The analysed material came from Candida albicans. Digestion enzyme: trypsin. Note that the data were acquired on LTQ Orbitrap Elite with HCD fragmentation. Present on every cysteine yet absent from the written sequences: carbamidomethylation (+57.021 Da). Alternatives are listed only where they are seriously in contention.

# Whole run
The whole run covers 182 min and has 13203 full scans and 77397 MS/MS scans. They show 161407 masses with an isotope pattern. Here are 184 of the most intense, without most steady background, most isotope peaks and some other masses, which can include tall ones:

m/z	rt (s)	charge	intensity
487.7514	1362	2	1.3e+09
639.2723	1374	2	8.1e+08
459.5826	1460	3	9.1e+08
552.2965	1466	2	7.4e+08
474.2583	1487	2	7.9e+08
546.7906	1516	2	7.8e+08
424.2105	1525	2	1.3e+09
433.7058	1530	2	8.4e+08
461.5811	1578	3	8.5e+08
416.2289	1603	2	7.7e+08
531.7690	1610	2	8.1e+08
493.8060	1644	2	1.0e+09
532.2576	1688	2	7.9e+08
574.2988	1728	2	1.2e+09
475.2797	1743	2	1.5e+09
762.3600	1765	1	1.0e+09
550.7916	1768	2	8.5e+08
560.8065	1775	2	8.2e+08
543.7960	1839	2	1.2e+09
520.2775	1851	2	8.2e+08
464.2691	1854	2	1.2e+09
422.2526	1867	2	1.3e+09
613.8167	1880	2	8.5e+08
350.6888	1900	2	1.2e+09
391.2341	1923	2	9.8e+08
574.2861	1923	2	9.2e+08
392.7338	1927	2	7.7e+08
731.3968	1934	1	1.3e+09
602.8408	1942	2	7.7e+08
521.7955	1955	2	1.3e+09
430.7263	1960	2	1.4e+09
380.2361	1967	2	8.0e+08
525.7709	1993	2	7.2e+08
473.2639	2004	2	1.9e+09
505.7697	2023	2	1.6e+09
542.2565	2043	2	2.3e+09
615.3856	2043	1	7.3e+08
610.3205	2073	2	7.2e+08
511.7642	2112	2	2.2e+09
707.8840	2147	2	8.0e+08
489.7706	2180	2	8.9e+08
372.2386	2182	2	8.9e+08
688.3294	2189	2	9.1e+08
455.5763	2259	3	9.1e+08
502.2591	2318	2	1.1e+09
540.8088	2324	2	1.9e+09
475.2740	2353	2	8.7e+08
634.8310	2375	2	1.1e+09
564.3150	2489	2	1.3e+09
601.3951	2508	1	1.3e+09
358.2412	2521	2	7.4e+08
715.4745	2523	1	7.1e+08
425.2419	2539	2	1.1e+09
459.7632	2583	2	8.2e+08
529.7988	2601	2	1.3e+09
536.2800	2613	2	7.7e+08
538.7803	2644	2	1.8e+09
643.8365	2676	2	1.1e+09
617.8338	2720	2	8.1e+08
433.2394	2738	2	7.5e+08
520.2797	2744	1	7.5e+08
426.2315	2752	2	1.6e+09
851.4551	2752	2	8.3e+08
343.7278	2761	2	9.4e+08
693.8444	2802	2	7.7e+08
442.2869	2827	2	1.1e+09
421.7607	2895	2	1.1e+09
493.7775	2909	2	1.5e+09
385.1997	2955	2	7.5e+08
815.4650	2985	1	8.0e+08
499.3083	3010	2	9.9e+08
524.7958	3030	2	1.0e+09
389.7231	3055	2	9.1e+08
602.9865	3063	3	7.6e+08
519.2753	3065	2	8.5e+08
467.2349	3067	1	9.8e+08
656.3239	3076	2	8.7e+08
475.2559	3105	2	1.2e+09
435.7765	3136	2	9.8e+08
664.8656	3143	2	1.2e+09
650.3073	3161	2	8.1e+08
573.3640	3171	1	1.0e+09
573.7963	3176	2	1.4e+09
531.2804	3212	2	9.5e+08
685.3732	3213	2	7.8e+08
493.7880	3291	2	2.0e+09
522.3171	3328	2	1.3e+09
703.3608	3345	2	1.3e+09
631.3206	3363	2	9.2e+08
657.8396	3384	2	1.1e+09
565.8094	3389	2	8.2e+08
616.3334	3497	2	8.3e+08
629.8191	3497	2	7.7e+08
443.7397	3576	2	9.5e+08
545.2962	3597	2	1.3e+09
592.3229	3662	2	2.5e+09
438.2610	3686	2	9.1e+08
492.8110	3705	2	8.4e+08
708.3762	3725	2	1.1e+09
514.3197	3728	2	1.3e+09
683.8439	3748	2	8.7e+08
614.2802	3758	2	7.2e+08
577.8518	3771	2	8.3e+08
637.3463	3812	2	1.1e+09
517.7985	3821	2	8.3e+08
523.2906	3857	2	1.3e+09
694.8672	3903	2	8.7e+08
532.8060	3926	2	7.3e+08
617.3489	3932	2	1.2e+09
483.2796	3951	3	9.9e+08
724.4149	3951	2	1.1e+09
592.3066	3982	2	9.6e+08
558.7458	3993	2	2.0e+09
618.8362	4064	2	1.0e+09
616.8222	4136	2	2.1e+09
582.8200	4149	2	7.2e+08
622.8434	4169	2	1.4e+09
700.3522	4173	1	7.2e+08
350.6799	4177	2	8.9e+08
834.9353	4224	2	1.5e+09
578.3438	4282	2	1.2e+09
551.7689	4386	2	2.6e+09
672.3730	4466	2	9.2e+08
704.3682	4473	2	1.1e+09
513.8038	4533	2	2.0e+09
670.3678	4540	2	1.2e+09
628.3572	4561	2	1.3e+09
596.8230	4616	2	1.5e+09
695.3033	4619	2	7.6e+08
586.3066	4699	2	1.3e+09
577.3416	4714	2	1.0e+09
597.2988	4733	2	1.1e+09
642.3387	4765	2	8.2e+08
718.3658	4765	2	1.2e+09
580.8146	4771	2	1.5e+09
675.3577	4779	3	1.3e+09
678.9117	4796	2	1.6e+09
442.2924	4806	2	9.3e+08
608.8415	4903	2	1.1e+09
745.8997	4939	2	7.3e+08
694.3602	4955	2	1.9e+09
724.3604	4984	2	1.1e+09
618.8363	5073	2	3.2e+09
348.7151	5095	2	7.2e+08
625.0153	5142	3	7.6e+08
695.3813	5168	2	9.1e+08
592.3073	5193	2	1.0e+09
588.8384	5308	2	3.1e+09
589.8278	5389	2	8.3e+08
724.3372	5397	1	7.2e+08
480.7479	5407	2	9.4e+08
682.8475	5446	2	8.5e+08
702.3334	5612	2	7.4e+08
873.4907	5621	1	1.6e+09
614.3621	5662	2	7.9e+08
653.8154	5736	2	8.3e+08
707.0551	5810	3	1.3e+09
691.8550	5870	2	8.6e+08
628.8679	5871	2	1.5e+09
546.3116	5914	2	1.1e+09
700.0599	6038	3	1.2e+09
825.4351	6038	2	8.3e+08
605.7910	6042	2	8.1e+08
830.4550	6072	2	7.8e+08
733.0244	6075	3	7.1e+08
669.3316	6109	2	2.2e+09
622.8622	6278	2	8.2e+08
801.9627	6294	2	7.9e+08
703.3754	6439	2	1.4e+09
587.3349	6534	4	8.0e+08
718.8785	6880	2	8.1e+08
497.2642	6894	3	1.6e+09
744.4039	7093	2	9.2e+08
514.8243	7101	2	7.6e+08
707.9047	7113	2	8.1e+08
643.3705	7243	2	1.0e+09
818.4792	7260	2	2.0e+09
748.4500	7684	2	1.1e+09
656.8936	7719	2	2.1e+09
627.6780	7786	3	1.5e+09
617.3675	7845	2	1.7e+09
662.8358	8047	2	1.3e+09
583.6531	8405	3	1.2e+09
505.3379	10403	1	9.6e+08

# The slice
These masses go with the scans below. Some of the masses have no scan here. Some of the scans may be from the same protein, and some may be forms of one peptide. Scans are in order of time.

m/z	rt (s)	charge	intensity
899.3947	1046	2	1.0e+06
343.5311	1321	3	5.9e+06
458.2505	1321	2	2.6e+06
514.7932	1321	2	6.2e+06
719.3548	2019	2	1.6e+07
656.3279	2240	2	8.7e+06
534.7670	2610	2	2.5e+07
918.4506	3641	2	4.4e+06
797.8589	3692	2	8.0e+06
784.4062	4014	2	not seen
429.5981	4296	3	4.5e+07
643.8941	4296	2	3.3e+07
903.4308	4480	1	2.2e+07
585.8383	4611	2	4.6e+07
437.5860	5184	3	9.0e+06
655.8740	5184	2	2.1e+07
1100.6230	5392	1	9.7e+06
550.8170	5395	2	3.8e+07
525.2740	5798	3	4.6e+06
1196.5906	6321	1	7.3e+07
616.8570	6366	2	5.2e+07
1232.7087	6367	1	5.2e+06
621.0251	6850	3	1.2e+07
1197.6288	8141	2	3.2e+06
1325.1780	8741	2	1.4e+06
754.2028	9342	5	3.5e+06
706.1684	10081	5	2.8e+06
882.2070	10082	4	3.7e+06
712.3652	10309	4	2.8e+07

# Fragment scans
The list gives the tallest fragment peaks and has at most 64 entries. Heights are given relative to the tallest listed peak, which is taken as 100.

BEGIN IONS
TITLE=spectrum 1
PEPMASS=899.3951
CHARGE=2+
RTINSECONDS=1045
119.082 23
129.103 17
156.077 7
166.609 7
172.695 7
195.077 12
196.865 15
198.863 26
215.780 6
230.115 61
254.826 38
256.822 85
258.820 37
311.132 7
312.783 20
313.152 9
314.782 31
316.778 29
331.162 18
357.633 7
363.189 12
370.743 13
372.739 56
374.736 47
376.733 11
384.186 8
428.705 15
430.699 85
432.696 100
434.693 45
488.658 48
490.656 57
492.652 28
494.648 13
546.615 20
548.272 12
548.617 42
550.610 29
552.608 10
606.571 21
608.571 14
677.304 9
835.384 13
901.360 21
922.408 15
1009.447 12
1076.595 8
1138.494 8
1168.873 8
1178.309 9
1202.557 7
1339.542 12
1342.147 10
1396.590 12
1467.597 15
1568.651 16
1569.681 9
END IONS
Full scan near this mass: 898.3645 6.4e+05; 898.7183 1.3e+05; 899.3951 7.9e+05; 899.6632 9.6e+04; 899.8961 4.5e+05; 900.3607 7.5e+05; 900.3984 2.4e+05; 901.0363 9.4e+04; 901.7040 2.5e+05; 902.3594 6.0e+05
Leading candidate: TQTAGSDQSSSAEGQTDK
Confidence in the match: 0.99
Ion assignments:
  363.189 y3
  548.272 y5
  677.304 y6
  835.384 y8
  922.408 y9
  1009.447 y10
  1339.542 y13
  1396.590 y14
  1467.597 y15
  1568.651 y16
  230.115 b2
  331.162 b3
  129.103 y1-H2O
  313.152 b3-H2O
  384.186 b4-H2O

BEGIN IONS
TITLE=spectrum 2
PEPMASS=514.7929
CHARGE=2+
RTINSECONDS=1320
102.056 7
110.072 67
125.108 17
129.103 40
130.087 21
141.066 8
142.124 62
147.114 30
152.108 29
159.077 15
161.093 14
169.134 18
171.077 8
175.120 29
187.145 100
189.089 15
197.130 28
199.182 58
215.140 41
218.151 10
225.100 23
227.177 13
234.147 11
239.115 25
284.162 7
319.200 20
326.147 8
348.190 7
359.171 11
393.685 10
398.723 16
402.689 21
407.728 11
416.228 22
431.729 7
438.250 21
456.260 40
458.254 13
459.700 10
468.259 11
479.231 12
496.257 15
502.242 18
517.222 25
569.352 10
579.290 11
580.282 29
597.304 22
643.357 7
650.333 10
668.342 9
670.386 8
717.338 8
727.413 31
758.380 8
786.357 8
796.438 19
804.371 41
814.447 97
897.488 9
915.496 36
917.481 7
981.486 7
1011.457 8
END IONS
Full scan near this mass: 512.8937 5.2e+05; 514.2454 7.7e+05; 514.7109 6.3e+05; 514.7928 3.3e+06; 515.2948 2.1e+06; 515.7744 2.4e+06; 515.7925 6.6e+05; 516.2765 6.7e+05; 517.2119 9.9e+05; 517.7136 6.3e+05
Leading candidate: LTSGTIHTAK
Confidence in the match: 0.99
Ion assignments:
  147.114 y1
  218.151 y2
  319.200 y3
  456.260 y4
  670.386 y6
  727.413 y7
  814.447 y8
  407.728 y8 2+
  915.496 y9
  458.254 y9 2+
  215.140 b2
  129.103 y1-H2O
  130.087 y1-NH3
  438.250 y4-H2O
  796.438 y8-H2O
  398.723 y8-H2O 2+
  897.488 y9-H2O
  197.130 b2-H2O
  284.162 b3-H2O
  187.145 a2
  141.066 int(GT-H2O)
  159.077 int(GT)
  161.093 int(TS-CO)
  171.077 int(TS-H2O)
  189.089 int(TS)
  239.115 int(HT)
  110.072 Imm-H

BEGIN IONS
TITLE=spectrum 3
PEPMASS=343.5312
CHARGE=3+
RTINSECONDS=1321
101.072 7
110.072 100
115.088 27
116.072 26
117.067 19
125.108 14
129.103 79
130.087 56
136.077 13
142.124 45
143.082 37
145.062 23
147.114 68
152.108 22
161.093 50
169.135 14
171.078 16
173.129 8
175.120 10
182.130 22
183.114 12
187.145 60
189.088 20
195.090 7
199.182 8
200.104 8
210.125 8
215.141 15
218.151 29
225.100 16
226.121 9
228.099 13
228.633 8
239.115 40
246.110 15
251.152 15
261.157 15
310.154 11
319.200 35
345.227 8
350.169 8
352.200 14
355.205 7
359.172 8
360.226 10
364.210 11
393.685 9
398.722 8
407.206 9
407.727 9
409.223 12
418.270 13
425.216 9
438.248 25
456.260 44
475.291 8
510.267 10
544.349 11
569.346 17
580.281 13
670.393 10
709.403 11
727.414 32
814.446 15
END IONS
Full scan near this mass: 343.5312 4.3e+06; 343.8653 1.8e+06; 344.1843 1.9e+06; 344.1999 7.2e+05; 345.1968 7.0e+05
The same neutral mass as scan 2, in a different charge state and at about the same time. Shared peaks include scan 2's y1, y2, y3, y4, y6, y7, y8 and y8 2+.
Leading candidate: LTSGTIHTAK
Confidence in the match: 0.99
Ion assignments:
  147.114 y1
  218.151 y2
  319.200 y3
  456.260 y4
  228.633 y4 2+
  569.346 y5
  670.393 y6
  727.414 y7
  364.210 y7 2+
  814.446 y8
  407.727 y8 2+
  215.141 b2
  129.103 y1-H2O
  130.087 y1-NH3
  438.248 y4-H2O
  709.403 y7-H2O
  355.205 y7-H2O 2+
  398.722 y8-H2O 2+
  187.145 a2
  117.067 int(SG-CO)
  145.062 int(SG)
  161.093 int(TS-CO)
  171.078 int(TS-H2O)
  189.088 int(TS)
  228.099 int(TSG-H2O)
  239.115 int(HT)
  246.110 int(TSG)
  251.152 int(IH)
  310.154 int(HTA)
  352.200 int(TIH)
  409.223 int(GTIH)
  110.072 Imm-H

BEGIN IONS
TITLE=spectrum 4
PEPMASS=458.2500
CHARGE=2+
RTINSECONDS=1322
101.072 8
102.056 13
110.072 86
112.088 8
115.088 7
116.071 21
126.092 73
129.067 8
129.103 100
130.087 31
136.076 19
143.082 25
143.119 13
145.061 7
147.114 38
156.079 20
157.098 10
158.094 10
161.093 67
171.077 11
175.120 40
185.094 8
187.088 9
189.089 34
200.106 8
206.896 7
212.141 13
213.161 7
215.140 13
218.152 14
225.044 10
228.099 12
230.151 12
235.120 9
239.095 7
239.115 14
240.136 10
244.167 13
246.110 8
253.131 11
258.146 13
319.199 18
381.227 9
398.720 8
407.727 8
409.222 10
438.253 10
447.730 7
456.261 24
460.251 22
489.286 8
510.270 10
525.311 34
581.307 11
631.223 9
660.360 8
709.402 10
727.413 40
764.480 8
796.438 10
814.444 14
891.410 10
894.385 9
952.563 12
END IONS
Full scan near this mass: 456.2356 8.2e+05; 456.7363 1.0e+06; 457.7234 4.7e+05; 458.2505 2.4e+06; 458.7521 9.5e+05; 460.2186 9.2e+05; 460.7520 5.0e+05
Against scan 2, the neutral mass is about 113.09 Da lighter. The two peak together, so the shorter may have broken off the longer in the ion source. The peaks in common include scan 2's y1, y2, y3, y4, y7, y8 and y8 2+.
Leading candidate: TSGTIHTAK
Confidence in the match: 0.99
Ion assignments:
  147.114 y1
  218.152 y2
  319.199 y3
  456.261 y4
  727.413 y7
  814.444 y8
  407.727 y8 2+
  189.089 b2
  246.110 b3
  129.103 y1-H2O
  130.087 y1-NH3
  438.253 y4-H2O
  709.402 y7-H2O
  796.438 y8-H2O
  398.720 y8-H2O 2+
  171.077 b2-H2O
  228.099 b3-H2O
  161.093 a2
  409.222 int(GTIH)
  110.072 Imm-H

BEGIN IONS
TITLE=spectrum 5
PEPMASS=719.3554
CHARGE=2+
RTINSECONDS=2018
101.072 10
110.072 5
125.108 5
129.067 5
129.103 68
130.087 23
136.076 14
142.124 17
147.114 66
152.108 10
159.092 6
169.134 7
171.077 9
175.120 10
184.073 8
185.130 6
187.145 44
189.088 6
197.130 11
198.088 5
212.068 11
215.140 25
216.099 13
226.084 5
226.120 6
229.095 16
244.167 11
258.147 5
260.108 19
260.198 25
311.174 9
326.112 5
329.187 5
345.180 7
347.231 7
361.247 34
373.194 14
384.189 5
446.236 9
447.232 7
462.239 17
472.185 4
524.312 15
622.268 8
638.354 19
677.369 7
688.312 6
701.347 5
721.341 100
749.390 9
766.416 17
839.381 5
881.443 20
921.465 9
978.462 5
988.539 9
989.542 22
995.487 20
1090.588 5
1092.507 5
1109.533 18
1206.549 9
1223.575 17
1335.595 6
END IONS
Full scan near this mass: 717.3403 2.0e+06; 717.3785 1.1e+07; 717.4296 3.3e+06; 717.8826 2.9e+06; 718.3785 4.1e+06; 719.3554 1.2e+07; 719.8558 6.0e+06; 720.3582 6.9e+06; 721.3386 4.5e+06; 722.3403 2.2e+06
Leading candidate: LTNNNDQNYTIK
Confidence in the match: 0.99
Ion assignments:
  147.114 y1
  260.198 y2
  361.247 y3
  524.312 y4
  638.354 y5
  766.416 y6
  881.443 y7
  995.487 y8
  1109.533 y9
  1223.575 y10
  215.140 b2
  329.187 b3
  129.103 y1-H2O
  130.087 y1-NH3
  749.390 y6-NH3
  978.462 y8-NH3
  1092.507 y9-NH3
  1206.549 y10-NH3
  197.130 b2-H2O
  311.174 b3-H2O
  187.145 a2
  198.088 int(TN-H2O)
  216.099 int(TN)
  229.095 int(NN)
  472.185 int(NNDQ)
  101.072 Imm-Q
  136.076 Imm-Y

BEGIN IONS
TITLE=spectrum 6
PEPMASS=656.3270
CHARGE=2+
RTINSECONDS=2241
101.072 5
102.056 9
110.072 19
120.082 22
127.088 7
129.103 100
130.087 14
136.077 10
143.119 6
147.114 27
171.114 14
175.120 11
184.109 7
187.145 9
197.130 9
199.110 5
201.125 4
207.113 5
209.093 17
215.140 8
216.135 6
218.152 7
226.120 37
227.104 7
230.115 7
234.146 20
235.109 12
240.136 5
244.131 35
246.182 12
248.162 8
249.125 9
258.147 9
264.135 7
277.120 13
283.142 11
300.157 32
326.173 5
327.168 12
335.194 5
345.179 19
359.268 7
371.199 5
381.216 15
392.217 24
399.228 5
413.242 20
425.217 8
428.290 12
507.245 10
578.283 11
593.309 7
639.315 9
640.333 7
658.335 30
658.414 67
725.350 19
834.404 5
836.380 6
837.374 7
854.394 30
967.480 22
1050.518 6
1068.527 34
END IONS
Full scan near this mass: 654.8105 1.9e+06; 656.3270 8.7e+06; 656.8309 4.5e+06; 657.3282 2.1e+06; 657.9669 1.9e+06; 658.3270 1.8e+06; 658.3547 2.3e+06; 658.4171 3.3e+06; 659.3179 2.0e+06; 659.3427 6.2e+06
Leading candidate: DKTIEFADGSTK
Confidence in the match: 0.99
Ion assignments:
  147.114 y1
  248.162 y2
  335.194 y3
  392.217 y4
  507.245 y5
  578.283 y6
  725.350 y7
  854.394 y8
  967.480 y9
  1068.527 y10
  244.131 b2
  345.179 b3
  129.103 y1-H2O
  130.087 y1-NH3
  836.380 y8-H2O
  837.374 y8-NH3
  1050.518 y10-H2O
  226.120 b2-H2O
  227.104 b2-NH3
  327.168 b3-H2O
  216.135 a2
  102.056 Imm-E
  120.082 Imm-F

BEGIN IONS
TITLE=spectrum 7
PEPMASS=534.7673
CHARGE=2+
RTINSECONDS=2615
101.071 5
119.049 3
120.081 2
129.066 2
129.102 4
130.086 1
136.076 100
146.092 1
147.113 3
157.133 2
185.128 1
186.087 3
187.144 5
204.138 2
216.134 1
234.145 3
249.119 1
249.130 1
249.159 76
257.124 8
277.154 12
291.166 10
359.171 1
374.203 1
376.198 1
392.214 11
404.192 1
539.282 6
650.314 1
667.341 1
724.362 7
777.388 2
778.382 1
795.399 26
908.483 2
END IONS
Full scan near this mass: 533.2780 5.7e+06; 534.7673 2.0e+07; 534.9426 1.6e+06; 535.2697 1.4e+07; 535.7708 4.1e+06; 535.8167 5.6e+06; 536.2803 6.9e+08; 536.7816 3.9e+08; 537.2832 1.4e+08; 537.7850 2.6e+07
Leading candidate: TIEFADGSTK
Confidence in the match: 0.60
Alternative assignments: IEVDSFSGSK - 0.10; other - 0.30
More than one peptide fits the precursor and some of the fragments.
Ion assignments, assuming the first:
  147.113 y1
  392.214 y4
  129.102 y1-H2O
  130.086 y1-NH3
  374.203 y4-H2O
  187.144 a2
  120.081 Imm-F

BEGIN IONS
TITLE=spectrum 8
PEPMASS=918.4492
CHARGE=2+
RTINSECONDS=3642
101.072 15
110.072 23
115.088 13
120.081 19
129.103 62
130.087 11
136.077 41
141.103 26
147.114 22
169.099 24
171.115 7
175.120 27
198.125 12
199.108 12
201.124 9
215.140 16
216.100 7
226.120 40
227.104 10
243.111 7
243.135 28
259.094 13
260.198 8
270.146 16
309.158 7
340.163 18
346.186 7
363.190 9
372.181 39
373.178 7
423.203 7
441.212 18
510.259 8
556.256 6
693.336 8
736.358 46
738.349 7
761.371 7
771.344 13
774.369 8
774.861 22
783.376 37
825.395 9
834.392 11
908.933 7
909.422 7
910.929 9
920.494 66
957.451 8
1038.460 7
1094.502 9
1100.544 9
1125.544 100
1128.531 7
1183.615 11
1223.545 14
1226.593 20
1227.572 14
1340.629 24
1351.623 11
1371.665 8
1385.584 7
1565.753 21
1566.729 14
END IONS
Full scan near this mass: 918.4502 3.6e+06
Leading candidate: IEEIKESGVDPEFSEK
Confidence in the match: 0.90
Ion assignments:
  147.114 y1
  363.190 y3
  510.259 y4
  736.358 y6
  1094.502 y10
  1223.545 y11
  1351.623 y12
  243.135 b2
  372.181 b3
  1100.544 b10
  129.103 y1-H2O
  130.087 y1-NH3
  215.140 a2
  120.081 Imm-F
Likely also present: APTPQNTPASVTNSYMR, charge 2, m/z 917.94; its peaks: b2 169.099, y1 175.120, b3 270.146, y4 556.256, y6 771.344, y8 957.451, y10 1125.544, y11 1226.593, y12 1340.629, y14 1565.753

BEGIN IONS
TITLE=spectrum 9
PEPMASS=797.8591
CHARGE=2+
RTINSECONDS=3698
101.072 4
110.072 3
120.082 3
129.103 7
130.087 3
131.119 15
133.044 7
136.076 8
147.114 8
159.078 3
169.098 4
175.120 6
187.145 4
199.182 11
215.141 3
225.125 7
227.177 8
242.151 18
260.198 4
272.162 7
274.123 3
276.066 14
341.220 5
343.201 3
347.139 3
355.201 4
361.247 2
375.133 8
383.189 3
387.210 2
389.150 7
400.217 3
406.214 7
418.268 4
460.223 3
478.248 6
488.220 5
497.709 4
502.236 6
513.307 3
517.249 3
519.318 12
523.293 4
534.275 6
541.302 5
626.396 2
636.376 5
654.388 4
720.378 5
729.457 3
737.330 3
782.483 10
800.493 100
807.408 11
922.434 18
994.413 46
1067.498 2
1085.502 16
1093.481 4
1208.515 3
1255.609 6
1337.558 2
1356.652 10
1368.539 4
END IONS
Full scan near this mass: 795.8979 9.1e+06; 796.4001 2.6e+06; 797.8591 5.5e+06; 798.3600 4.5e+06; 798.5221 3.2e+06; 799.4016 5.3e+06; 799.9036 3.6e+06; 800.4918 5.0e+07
Leading candidate: ILCDVPCSGDATMR
Confidence in the match: 0.99
Ion assignments:
  175.120 y1
  478.248 y4
  737.330 y7
  994.413 y9
  497.709 y9 2+
  1093.481 y10
  1208.515 y11
  1368.539 y12
  227.177 b2
  387.210 b3
  502.236 b4
  199.182 a2
  375.133 int(CDV)
  389.150 int(LCD)
  488.220 int(LCDV)
  133.044 Imm-C(cam)

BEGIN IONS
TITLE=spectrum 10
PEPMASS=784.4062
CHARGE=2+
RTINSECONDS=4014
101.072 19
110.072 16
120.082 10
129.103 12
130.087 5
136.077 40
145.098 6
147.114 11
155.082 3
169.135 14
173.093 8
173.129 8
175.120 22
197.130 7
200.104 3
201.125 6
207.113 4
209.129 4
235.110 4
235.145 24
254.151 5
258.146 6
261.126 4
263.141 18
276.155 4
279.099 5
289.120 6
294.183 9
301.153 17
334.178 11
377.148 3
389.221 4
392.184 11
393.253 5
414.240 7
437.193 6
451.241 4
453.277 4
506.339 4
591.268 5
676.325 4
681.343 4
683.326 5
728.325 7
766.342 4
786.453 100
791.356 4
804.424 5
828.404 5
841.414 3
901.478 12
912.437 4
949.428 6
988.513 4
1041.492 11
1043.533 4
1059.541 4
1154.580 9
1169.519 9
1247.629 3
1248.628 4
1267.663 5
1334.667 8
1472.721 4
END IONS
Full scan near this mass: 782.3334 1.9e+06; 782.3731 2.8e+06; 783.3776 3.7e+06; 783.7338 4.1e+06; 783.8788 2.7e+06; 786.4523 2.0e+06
Leading candidate: TAQLIEALHAEDEK
Confidence in the match: 0.99
Ion assignments:
  147.114 y1
  276.155 y2
  591.268 y5
  728.325 y6
  841.414 y7
  912.437 y8
  1041.492 y9
  1154.580 y10
  1267.663 y11
  173.093 b2
  301.153 b3
  414.240 b4
  129.103 y1-H2O
  130.087 y1-NH3
  258.146 y2-H2O
  155.082 b2-H2O
  145.098 a2
  101.072 Imm-Q
  110.072 Imm-H
Likely also present: VYAVTTELHSSTASPGSTAVVDR, charge 3, m/z 783.40; its peaks: y1 175.120, b2 263.141, b3 334.178, y8 804.424, y9 901.478, y10 988.513, y13 1247.629, y14 1334.667

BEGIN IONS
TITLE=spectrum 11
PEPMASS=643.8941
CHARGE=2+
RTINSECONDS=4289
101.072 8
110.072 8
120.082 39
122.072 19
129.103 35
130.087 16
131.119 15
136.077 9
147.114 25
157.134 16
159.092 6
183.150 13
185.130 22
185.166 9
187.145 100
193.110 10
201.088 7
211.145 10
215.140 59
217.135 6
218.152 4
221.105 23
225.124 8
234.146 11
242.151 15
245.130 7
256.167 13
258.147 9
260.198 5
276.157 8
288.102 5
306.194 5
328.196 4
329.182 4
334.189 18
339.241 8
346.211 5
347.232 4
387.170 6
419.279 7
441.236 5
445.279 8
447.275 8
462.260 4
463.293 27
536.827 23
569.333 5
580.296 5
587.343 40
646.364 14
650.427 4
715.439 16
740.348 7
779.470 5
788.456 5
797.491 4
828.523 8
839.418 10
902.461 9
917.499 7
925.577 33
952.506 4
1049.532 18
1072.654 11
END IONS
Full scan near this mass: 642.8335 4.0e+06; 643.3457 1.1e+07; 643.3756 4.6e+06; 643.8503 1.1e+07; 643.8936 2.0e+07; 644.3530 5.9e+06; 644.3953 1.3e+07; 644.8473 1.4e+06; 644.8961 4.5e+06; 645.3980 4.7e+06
Leading candidate: TIFPIKPTIEK
Confidence in the match: 0.99
Ion assignments:
  147.114 y1
  276.157 y2
  587.343 y5
  715.439 y6
  828.523 y7
  925.577 y8
  463.293 y8 2+
  1072.654 y9
  536.827 y9 2+
  215.140 b2
  797.491 b7
  129.103 y1-H2O
  130.087 y1-NH3
  258.147 y2-H2O
  569.333 y5-H2O
  187.145 a2
  183.150 int(PI-CO)
  211.145 int(PI)
  217.135 int(FP-CO)
  245.130 int(FP)
  339.241 int(PIK)
  441.236 int(PTIE)
  650.427 int(PIKPTI)
  120.082 Imm-F

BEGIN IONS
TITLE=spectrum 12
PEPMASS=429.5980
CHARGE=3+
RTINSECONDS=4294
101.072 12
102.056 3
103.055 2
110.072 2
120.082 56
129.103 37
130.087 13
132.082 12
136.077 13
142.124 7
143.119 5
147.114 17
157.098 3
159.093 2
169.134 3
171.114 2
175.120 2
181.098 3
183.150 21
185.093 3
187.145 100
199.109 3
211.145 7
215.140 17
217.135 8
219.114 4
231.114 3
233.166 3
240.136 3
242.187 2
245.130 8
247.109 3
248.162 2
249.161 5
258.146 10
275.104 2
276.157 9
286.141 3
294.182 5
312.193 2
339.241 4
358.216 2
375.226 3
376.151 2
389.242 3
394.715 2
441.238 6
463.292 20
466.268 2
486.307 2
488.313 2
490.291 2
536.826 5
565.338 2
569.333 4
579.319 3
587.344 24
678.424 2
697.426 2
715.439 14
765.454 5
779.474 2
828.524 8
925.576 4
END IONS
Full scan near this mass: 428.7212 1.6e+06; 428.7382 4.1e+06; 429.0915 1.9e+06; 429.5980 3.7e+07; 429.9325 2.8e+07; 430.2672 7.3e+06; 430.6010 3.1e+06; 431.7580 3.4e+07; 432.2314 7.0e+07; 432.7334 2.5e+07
The same neutral mass as scan 11, in a different charge state and at about the same time. Shared peaks include scan 11's y1, y2, y5, y6, y7, y8, y8 2+ and y9 2+.
Leading candidate: TIFPIKPTIEK
Confidence in the match: 0.99
Ion assignments:
  147.114 y1
  276.157 y2
  389.242 y3
  490.291 y4
  587.344 y5
  715.439 y6
  828.524 y7
  925.576 y8
  463.292 y8 2+
  536.826 y9 2+
  215.140 b2
  129.103 y1-H2O
  130.087 y1-NH3
  258.146 y2-H2O
  569.333 y5-H2O
  697.426 y6-H2O
  187.145 a2
  171.114 int(PT-CO)
  181.098 int(PT-H2O)
  183.150 int(PI-CO)
  199.109 int(PT)
  211.145 int(PI)
  217.135 int(FP-CO)
  242.187 int(IK)
  245.130 int(FP)
  294.182 int(PTI-H2O)
  312.193 int(PTI)
  339.241 int(PIK)
  358.216 int(IFP)
  441.238 int(PTIE)
  486.307 int(FPIK)
  102.056 Imm-E
  120.082 Imm-F

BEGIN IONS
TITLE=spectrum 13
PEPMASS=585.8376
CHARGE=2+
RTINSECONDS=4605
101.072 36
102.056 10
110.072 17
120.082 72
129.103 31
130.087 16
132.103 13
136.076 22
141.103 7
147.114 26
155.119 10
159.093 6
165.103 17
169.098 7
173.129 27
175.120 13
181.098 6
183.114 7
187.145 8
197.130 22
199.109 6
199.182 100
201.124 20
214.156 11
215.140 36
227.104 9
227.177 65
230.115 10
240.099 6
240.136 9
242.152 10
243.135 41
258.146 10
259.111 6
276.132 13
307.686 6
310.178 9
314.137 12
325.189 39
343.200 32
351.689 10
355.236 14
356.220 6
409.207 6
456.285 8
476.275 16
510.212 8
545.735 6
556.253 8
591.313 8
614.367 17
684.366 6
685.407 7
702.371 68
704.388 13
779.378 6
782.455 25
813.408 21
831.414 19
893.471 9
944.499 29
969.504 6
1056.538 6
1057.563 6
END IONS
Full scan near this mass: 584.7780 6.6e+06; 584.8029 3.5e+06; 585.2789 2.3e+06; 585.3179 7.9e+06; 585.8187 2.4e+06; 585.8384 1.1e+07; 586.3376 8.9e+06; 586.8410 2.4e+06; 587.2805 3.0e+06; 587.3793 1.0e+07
Leading candidate: LLIEPESIEK
Confidence in the match: 0.99
Ion assignments:
  147.114 y1
  476.275 y4
  702.371 y6
  351.689 y6 2+
  831.414 y7
  944.499 y8
  227.177 b2
  129.103 y1-H2O
  130.087 y1-NH3
  258.146 y2-H2O
  684.366 y6-H2O
  813.408 y7-H2O
  199.182 a2
  314.137 int(PES)
  356.220 int(LIE)
  102.056 Imm-E

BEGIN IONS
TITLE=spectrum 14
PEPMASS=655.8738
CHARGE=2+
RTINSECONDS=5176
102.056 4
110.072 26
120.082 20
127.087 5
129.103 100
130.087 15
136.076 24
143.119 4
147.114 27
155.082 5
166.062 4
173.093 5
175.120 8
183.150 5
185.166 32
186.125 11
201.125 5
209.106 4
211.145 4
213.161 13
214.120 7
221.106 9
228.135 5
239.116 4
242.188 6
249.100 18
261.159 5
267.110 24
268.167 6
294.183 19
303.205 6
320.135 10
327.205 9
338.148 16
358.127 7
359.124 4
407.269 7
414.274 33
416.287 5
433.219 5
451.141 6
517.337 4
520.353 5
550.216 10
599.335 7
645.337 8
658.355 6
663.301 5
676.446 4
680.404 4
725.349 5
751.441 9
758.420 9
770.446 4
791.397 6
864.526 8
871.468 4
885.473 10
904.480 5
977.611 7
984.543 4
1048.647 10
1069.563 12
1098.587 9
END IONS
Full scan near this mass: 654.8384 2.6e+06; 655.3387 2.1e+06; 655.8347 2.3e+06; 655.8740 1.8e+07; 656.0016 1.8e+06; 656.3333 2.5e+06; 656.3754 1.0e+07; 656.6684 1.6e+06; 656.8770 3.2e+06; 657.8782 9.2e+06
Leading candidate: LVNVDNELPGLK
Confidence in the match: 0.98
Ion assignments:
  147.114 y1
  414.274 y4
  770.446 y7
  885.473 y8
  984.543 y9
  1098.587 y10
  599.335 y11 2+
  213.161 b2
  327.205 b3
  129.103 y1-H2O
  130.087 y1-NH3
  185.166 a2
  268.167 int(LPG)
  359.124 int(DNE)
  102.056 Imm-E
Likely also present: LKDDYGVIIFK, charge 2, m/z 655.87; its peaks: b2 242.188, y2 294.183, y3 407.269, y4 520.353, y6 676.446, b7 791.397, b8 904.480, y9 1069.563

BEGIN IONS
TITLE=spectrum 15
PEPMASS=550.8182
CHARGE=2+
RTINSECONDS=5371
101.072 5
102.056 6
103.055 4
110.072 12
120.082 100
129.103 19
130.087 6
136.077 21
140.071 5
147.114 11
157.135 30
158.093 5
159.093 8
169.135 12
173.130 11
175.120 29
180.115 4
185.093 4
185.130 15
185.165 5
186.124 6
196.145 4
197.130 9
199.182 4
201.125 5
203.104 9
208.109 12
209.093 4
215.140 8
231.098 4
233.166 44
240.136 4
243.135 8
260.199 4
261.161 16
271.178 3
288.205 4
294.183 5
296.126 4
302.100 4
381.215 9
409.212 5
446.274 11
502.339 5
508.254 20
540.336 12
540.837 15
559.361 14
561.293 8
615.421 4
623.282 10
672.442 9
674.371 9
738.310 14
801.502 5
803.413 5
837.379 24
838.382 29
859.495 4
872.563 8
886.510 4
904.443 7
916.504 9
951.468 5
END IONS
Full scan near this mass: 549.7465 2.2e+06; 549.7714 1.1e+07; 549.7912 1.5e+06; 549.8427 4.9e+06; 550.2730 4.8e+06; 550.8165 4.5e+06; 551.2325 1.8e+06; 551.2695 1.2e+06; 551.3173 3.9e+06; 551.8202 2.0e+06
Leading candidate: AILELGDEIK
Confidence in the match: 0.99
Ion assignments:
  147.114 y1
  260.199 y2
  561.293 y5
  674.371 y6
  803.413 y7
  916.504 y8
  185.130 b2
  540.336 b5
  129.103 y1-H2O
  130.087 y1-NH3
  157.135 a2
  102.056 Imm-E
Likely also present: FLVDDFGER, charge 2, m/z 549.27; its peaks: y1 175.120, b2 261.161, y4 508.254, y5 623.282, y6 738.310, y7 837.379

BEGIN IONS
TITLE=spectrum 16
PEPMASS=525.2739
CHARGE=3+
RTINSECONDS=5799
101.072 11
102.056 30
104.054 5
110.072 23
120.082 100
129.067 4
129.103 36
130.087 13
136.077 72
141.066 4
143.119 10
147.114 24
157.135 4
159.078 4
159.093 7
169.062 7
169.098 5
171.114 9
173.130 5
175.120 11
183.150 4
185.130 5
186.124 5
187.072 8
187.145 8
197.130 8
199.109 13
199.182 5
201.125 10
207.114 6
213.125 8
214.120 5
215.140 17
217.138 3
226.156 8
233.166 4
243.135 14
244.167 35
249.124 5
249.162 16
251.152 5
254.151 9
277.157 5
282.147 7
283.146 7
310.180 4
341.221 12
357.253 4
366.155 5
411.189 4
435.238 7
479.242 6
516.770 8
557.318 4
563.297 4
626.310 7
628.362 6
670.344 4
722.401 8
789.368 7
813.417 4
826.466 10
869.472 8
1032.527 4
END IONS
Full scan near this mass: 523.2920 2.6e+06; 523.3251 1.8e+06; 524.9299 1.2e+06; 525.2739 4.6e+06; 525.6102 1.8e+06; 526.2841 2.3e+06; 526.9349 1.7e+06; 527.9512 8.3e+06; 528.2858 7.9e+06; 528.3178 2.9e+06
Leading candidate: EGLELYFNNHLPK
Confidence in the match: 0.99
Ion assignments:
  147.114 y1
  244.167 y2
  357.253 y3
  722.401 y6
  869.472 y7
  435.238 y7 2+
  1032.527 y8
  516.770 y8 2+
  187.072 b2
  129.103 y1-H2O
  130.087 y1-NH3
  226.156 y2-H2O
  169.062 b2-H2O
  282.147 b3-H2O
  411.189 b4-H2O
  102.056 a1
  159.078 a2
  143.119 int(GL-CO)
  171.114 int(GL)
  215.140 int(LE-CO)
  243.135 int(LE)
  249.162 int(LY-CO)
  251.152 int(HL)
  277.157 int(LY)
  366.155 int(NNH)
  479.242 int(NNHL)
  110.072 Imm-H
  120.082 Imm-F
  136.077 Imm-Y

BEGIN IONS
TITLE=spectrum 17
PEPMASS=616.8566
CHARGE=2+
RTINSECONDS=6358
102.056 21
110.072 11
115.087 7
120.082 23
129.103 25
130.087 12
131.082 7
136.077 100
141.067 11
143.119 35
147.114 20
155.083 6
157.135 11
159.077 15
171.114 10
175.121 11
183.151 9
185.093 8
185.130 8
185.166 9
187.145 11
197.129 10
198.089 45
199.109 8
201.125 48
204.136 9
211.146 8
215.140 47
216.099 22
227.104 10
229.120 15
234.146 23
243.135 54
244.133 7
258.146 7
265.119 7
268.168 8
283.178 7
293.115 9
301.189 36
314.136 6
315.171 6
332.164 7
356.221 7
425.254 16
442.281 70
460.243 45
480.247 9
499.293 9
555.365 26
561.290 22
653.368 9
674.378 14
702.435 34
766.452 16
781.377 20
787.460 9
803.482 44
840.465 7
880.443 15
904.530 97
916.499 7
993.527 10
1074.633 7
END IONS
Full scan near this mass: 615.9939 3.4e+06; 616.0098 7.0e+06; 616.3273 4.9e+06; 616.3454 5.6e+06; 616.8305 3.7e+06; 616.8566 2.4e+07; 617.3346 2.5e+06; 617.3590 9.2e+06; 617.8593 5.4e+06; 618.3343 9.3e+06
Leading candidate: ASGITTFIPIGR
Confidence in the match: 0.99
Ion assignments:
  175.121 y1
  442.281 y4
  555.365 y5
  702.435 y6
  803.482 y7
  904.530 y8
  1074.633 y10
  159.077 b2
  216.099 b3
  425.254 y4-NH3
  141.067 b2-H2O
  198.089 b3-H2O
  131.082 a2
  258.146 int(SGI)
  268.168 int(PIG)
  120.082 Imm-F

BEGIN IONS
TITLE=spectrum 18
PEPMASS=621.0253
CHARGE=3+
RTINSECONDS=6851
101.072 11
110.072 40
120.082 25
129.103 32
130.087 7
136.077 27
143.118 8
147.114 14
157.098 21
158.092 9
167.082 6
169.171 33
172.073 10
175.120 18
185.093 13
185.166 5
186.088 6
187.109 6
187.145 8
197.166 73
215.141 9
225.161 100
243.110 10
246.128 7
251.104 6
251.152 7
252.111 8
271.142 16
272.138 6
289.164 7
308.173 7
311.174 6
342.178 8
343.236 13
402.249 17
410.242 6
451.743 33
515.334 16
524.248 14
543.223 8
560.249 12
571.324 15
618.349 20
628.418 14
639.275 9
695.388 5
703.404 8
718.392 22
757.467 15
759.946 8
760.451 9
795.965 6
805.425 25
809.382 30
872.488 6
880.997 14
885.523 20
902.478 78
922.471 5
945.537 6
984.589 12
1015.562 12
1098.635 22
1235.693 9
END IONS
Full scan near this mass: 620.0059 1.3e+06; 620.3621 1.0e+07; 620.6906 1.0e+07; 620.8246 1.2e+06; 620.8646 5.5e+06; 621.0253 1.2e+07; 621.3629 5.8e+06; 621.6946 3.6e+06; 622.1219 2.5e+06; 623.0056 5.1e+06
Leading candidate: VGNALGLHNVQELILNR selected as M+1
Confidence in the match: 0.99
Ion assignments:
  175.120 y1
  289.164 y2
  402.249 y3
  515.334 y4
  628.418 y5
  757.467 y6
  885.523 y7
  984.589 y8
  1098.635 y9
  1235.693 y10
  618.349 y10 2+
  703.404 y12 2+
  759.946 y13 2+
  880.997 y16 2+
  157.098 b2
  271.142 b3
  342.178 b4
  158.092 y1-NH3
  272.138 y2-NH3
  872.488 y16-NH3 2+
  129.103 a2
  243.110 int(GNA)
  308.173 int(GLH)
  101.072 Imm-Q
  110.072 Imm-H
  760.451 y13 2+ M+1

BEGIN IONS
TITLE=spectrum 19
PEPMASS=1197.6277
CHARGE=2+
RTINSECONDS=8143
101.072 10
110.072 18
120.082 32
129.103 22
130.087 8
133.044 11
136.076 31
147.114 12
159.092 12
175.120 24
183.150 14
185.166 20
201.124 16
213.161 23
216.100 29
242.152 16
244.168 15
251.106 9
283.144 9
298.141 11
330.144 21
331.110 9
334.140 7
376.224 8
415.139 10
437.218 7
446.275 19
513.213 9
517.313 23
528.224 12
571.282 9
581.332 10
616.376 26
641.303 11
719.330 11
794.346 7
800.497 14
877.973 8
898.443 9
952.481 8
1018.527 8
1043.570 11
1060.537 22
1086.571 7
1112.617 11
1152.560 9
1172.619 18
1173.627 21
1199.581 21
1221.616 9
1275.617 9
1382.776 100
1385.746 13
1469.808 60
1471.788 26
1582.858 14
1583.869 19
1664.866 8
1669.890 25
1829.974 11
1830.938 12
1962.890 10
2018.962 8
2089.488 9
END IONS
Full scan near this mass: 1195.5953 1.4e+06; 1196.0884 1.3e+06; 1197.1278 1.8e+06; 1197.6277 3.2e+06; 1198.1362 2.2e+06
Leading candidate: LVYSTCSLSPIENEAIVASALR selected as M+1
Confidence in the match: 0.99
Ion assignments:
  175.120 y1
  446.275 y4
  517.313 y5
  616.376 y6
  800.497 y8
  1043.570 y10
  1172.619 y11
  1382.776 y13
  1469.808 y14
  1582.858 y15
  1669.890 y16
  1829.974 y17
  213.161 b2
  376.224 b3
  1221.616 b11
  185.166 a2
  201.124 int(SL)
  251.106 int(YS)
  133.044 Imm-C(cam)
  136.076 Imm-Y
  1173.627 y11 M+1
  1583.869 y15 M+1

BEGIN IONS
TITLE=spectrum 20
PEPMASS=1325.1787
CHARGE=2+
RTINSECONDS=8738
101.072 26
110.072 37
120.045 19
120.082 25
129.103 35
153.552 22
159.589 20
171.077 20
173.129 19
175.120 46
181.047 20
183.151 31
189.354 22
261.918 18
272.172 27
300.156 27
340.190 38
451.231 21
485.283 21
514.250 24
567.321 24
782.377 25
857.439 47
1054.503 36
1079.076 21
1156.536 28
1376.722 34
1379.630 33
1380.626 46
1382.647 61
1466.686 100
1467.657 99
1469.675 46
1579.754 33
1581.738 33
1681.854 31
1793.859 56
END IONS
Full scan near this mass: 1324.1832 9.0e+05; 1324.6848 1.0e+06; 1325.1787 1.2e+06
Leading candidate: SSPIELNITLISPNDSGYFNAAAPR selected as M+2
Confidence in the match: 0.60
Alternative assignments: SSPIELNITLISPNDSGYFN[Deamidated]AAAPR selected as M+1 - 0.25; other - 0.15
Either deamidation, or the instrument picked a heavier isotope.
Ion assignments, assuming the first:
  175.120 y1
  272.172 y2
  485.283 y5
  1379.630 y13
  1466.686 y14
  1579.754 y15
  1793.859 y17
  514.250 b5
  1681.854 b16
  120.082 Imm-F
  1380.626 y13 M+1

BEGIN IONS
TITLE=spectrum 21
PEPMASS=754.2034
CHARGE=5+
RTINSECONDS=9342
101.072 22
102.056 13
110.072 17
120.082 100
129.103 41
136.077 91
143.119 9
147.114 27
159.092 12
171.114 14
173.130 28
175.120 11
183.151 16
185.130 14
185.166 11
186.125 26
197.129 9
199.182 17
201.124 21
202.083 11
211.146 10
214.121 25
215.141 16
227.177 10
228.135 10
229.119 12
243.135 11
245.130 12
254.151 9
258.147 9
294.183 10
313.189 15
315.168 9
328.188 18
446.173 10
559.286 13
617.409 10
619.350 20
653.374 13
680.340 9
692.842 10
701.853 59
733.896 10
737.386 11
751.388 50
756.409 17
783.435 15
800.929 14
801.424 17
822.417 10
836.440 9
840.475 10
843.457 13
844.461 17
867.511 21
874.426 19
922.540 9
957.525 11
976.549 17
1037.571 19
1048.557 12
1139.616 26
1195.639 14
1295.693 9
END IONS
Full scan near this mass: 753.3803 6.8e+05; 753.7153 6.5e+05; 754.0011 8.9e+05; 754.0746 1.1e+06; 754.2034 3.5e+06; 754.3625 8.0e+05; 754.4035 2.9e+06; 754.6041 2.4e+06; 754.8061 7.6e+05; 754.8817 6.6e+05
Leading candidate: LKDHHNVICLGDVVASGANSIVDLVYTQKPVFEK selected as M+1
Confidence in the match: 0.65
Alternative assignments: LKDHHNVICLGDVVASGAN[Deamidated]SIVDLVYTQKPVFEK - 0.20
Either deamidation, or the instrument picked a heavier isotope.
Ion assignments, assuming the first:
  147.114 y1
  619.350 y5
  976.549 y8
  1139.616 y9
  733.896 y12 2+
  783.435 y13 2+
  957.525 b8
  559.286 b9 2+
  701.853 b12 2+
  751.388 b13 2+
  800.929 b14 2+
  836.440 b15 2+
  129.103 y1-H2O
  258.147 y2-H2O
  692.842 b12-H2O 2+
  143.119 int(LG-CO)
  171.114 int(LG)
  173.130 int(SI-CO)
  186.125 int(NV-CO)
  197.129 int(PV)
  201.124 int(SI)
  202.083 int(NS)
  214.121 int(NV)
  229.119 int(DL)
  315.168 int(NSI)
  328.188 int(IVD)
  446.173 int(CLGD)
  101.072 Imm-Q
  102.056 Imm-E
  110.072 Imm-H
  120.082 Imm-F
  136.077 Imm-Y

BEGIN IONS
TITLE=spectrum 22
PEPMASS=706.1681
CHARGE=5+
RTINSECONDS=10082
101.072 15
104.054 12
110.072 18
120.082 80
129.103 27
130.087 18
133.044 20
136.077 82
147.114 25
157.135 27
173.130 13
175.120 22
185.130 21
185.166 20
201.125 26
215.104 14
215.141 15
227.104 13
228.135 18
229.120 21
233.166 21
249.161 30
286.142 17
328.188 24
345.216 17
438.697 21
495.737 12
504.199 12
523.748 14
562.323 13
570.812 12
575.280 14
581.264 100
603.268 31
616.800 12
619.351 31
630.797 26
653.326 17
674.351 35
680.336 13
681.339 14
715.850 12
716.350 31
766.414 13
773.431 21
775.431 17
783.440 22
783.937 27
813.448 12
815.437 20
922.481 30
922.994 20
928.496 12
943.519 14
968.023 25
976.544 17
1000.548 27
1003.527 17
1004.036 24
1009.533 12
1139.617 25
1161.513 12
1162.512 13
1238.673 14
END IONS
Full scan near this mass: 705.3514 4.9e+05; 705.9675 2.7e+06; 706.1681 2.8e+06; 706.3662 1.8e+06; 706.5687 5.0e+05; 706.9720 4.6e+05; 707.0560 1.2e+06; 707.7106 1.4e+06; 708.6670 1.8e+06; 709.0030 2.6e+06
Leading candidate: DHHNVICLGDVVASGANSIVDLVYTQKPVFEK selected as M+2
Confidence in the match: 0.85
Alternative assignments: other - 0.15
Ion assignments:
  147.114 y1
  619.351 y5
  976.544 y8
  1139.617 y9
  1238.673 y10
  783.440 y13 2+
  504.199 b4
  603.268 b5
  716.350 b6
  438.697 b7 2+
  523.748 b9 2+
  1161.513 b10
  581.264 b10 2+
  630.797 b11 2+
  680.336 b12 2+
  715.850 b13 2+
  129.103 y1-H2O
  130.087 y1-NH3
  173.130 int(SI-CO)
  201.125 int(SI)
  215.104 int(DV)
  229.120 int(DL)
  286.142 int(LGD)
  328.188 int(IVD)
  101.072 Imm-Q
  110.072 Imm-H
  120.082 Imm-F
  133.044 Imm-C(cam)
  136.077 Imm-Y
  783.937 y13 2+ M+1
  1162.512 b10 M+1

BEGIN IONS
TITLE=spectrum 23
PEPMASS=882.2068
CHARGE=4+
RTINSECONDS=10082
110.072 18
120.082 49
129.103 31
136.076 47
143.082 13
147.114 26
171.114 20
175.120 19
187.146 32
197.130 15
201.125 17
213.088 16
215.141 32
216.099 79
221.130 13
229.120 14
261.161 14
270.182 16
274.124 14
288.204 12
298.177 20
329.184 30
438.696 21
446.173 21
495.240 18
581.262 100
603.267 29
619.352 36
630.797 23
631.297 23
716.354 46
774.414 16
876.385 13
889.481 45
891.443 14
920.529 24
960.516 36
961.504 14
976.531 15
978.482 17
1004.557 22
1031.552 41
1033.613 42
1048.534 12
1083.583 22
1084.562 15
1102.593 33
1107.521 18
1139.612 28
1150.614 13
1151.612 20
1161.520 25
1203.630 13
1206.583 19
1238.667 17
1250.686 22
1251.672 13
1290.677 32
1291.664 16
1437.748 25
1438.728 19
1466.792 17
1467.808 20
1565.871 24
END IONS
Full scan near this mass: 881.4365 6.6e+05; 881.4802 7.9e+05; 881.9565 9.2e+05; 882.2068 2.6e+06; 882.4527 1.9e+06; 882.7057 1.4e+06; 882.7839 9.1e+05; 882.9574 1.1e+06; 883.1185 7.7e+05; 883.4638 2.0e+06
Leading candidate: DHHNVICLGDVVASGANSIVDLVYTQKPVFEK selected as M+1
Confidence in the match: 0.90
Ion assignments:
  147.114 y1
  619.352 y5
  1139.612 y9
  1466.792 y12
  1565.871 y13
  1004.557 y18 2+
  1083.583 y20 2+
  603.267 b5
  716.354 b6
  876.385 b7
  438.696 b7 2+
  495.240 b8 2+
  1161.520 b10
  581.262 b10 2+
  630.797 b11 2+
  129.103 y1-H2O
  216.099 int(ASG)
  270.182 int(VVA)
  446.173 int(CLGD)
  110.072 Imm-H
  120.082 Imm-F
  136.076 Imm-Y
  631.297 b11 2+ M+1

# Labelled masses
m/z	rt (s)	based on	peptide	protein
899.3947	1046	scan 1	TQTAGSDQSSSAEGQTDK	IPK2
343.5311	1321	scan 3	LTSGTIHTAK	AIF
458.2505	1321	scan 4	TSGTIHTAK	AIF
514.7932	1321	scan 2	LTSGTIHTAK	AIF
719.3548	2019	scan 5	LTNNNDQNYTIK	AIF
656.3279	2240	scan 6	DKTIEFADGSTK	AIF
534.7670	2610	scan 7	TIEFADGSTK (uncertain)	AIF, if the peptide is right
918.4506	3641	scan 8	IEEIKESGVDPEFSEK	tRNA (Cytosine-5-)-methyltransferase (A0A1D8PSR2)
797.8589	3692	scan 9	ILCDVPCSGDATMR	tRNA (Cytosine-5-)-methyltransferase (A0A1D8PSR2)
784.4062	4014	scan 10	TAQLIEALHAEDEK	tRNA (Cytosine-5-)-methyltransferase (A0A1D8PSR2)
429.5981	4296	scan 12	TIFPIKPTIEK	AIF
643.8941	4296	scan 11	TIFPIKPTIEK	AIF
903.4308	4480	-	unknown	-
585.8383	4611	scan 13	LLIEPESIEK	AIF
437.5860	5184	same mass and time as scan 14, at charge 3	LVNVDNELPGLK	tRNA (Cytosine-5-)-methyltransferase (A0A1D8PSR2)
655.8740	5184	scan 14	LVNVDNELPGLK	tRNA (Cytosine-5-)-methyltransferase (A0A1D8PSR2)
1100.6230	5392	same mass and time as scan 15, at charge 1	AILELGDEIK	AIF
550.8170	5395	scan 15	AILELGDEIK	AIF
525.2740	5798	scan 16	EGLELYFNNHLPK	IPK2
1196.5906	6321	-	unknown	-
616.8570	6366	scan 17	ASGITTFIPIGR	AIF
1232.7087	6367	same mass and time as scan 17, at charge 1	ASGITTFIPIGR	AIF
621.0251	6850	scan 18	VGNALGLHNVQELILNR selected as M+1	tRNA (Cytosine-5-)-methyltransferase (A0A1D8PSR2)
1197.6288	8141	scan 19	LVYSTCSLSPIENEAIVASALR selected as M+1	tRNA (Cytosine-5-)-methyltransferase (A0A1D8PSR2)
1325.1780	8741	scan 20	SSPIELNITLISPNDSGYFNAAAPR selected as M+2 (uncertain)	AIF
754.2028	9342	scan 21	LKDHHNVICLGDVVASGANSIVDLVYTQKPVFEK selected as M+1 (uncertain)	AIF
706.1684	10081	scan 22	DHHNVICLGDVVASGANSIVDLVYTQKPVFEK selected as M+2	AIF
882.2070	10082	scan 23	DHHNVICLGDVVASGANSIVDLVYTQKPVFEK selected as M+1	AIF
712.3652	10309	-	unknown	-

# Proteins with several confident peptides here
- Scans 1 and 16: 2 peptides of Kinase (IPK2, Q59YE9). These scans cover residues 78-95 and 208-220 of its 350 residues.
- Scans 2, 3, 4, 5, 6, 11, 12, 13, 15, 17, 20, 21, 22 and 23: 11 peptides of Mitochondrial apoptosis inducing factor (AIF, A0A3G6VF54). These scans cover residues 28-83, 127-148, 220-231, 268-301 and 321-332 of its 367 residues. Scan 7 may belong here too.
- Scans 8, 9, 10, 14, 18 and 19: 6 peptides of tRNA (Cytosine-5-)-methyltransferase (CAALFM_CR04300WA, A0A1D8PSR2). These scans cover residues 188-201, 260-273, 284-300, 311-332, 340-351 and 594-609 of its 713 residues.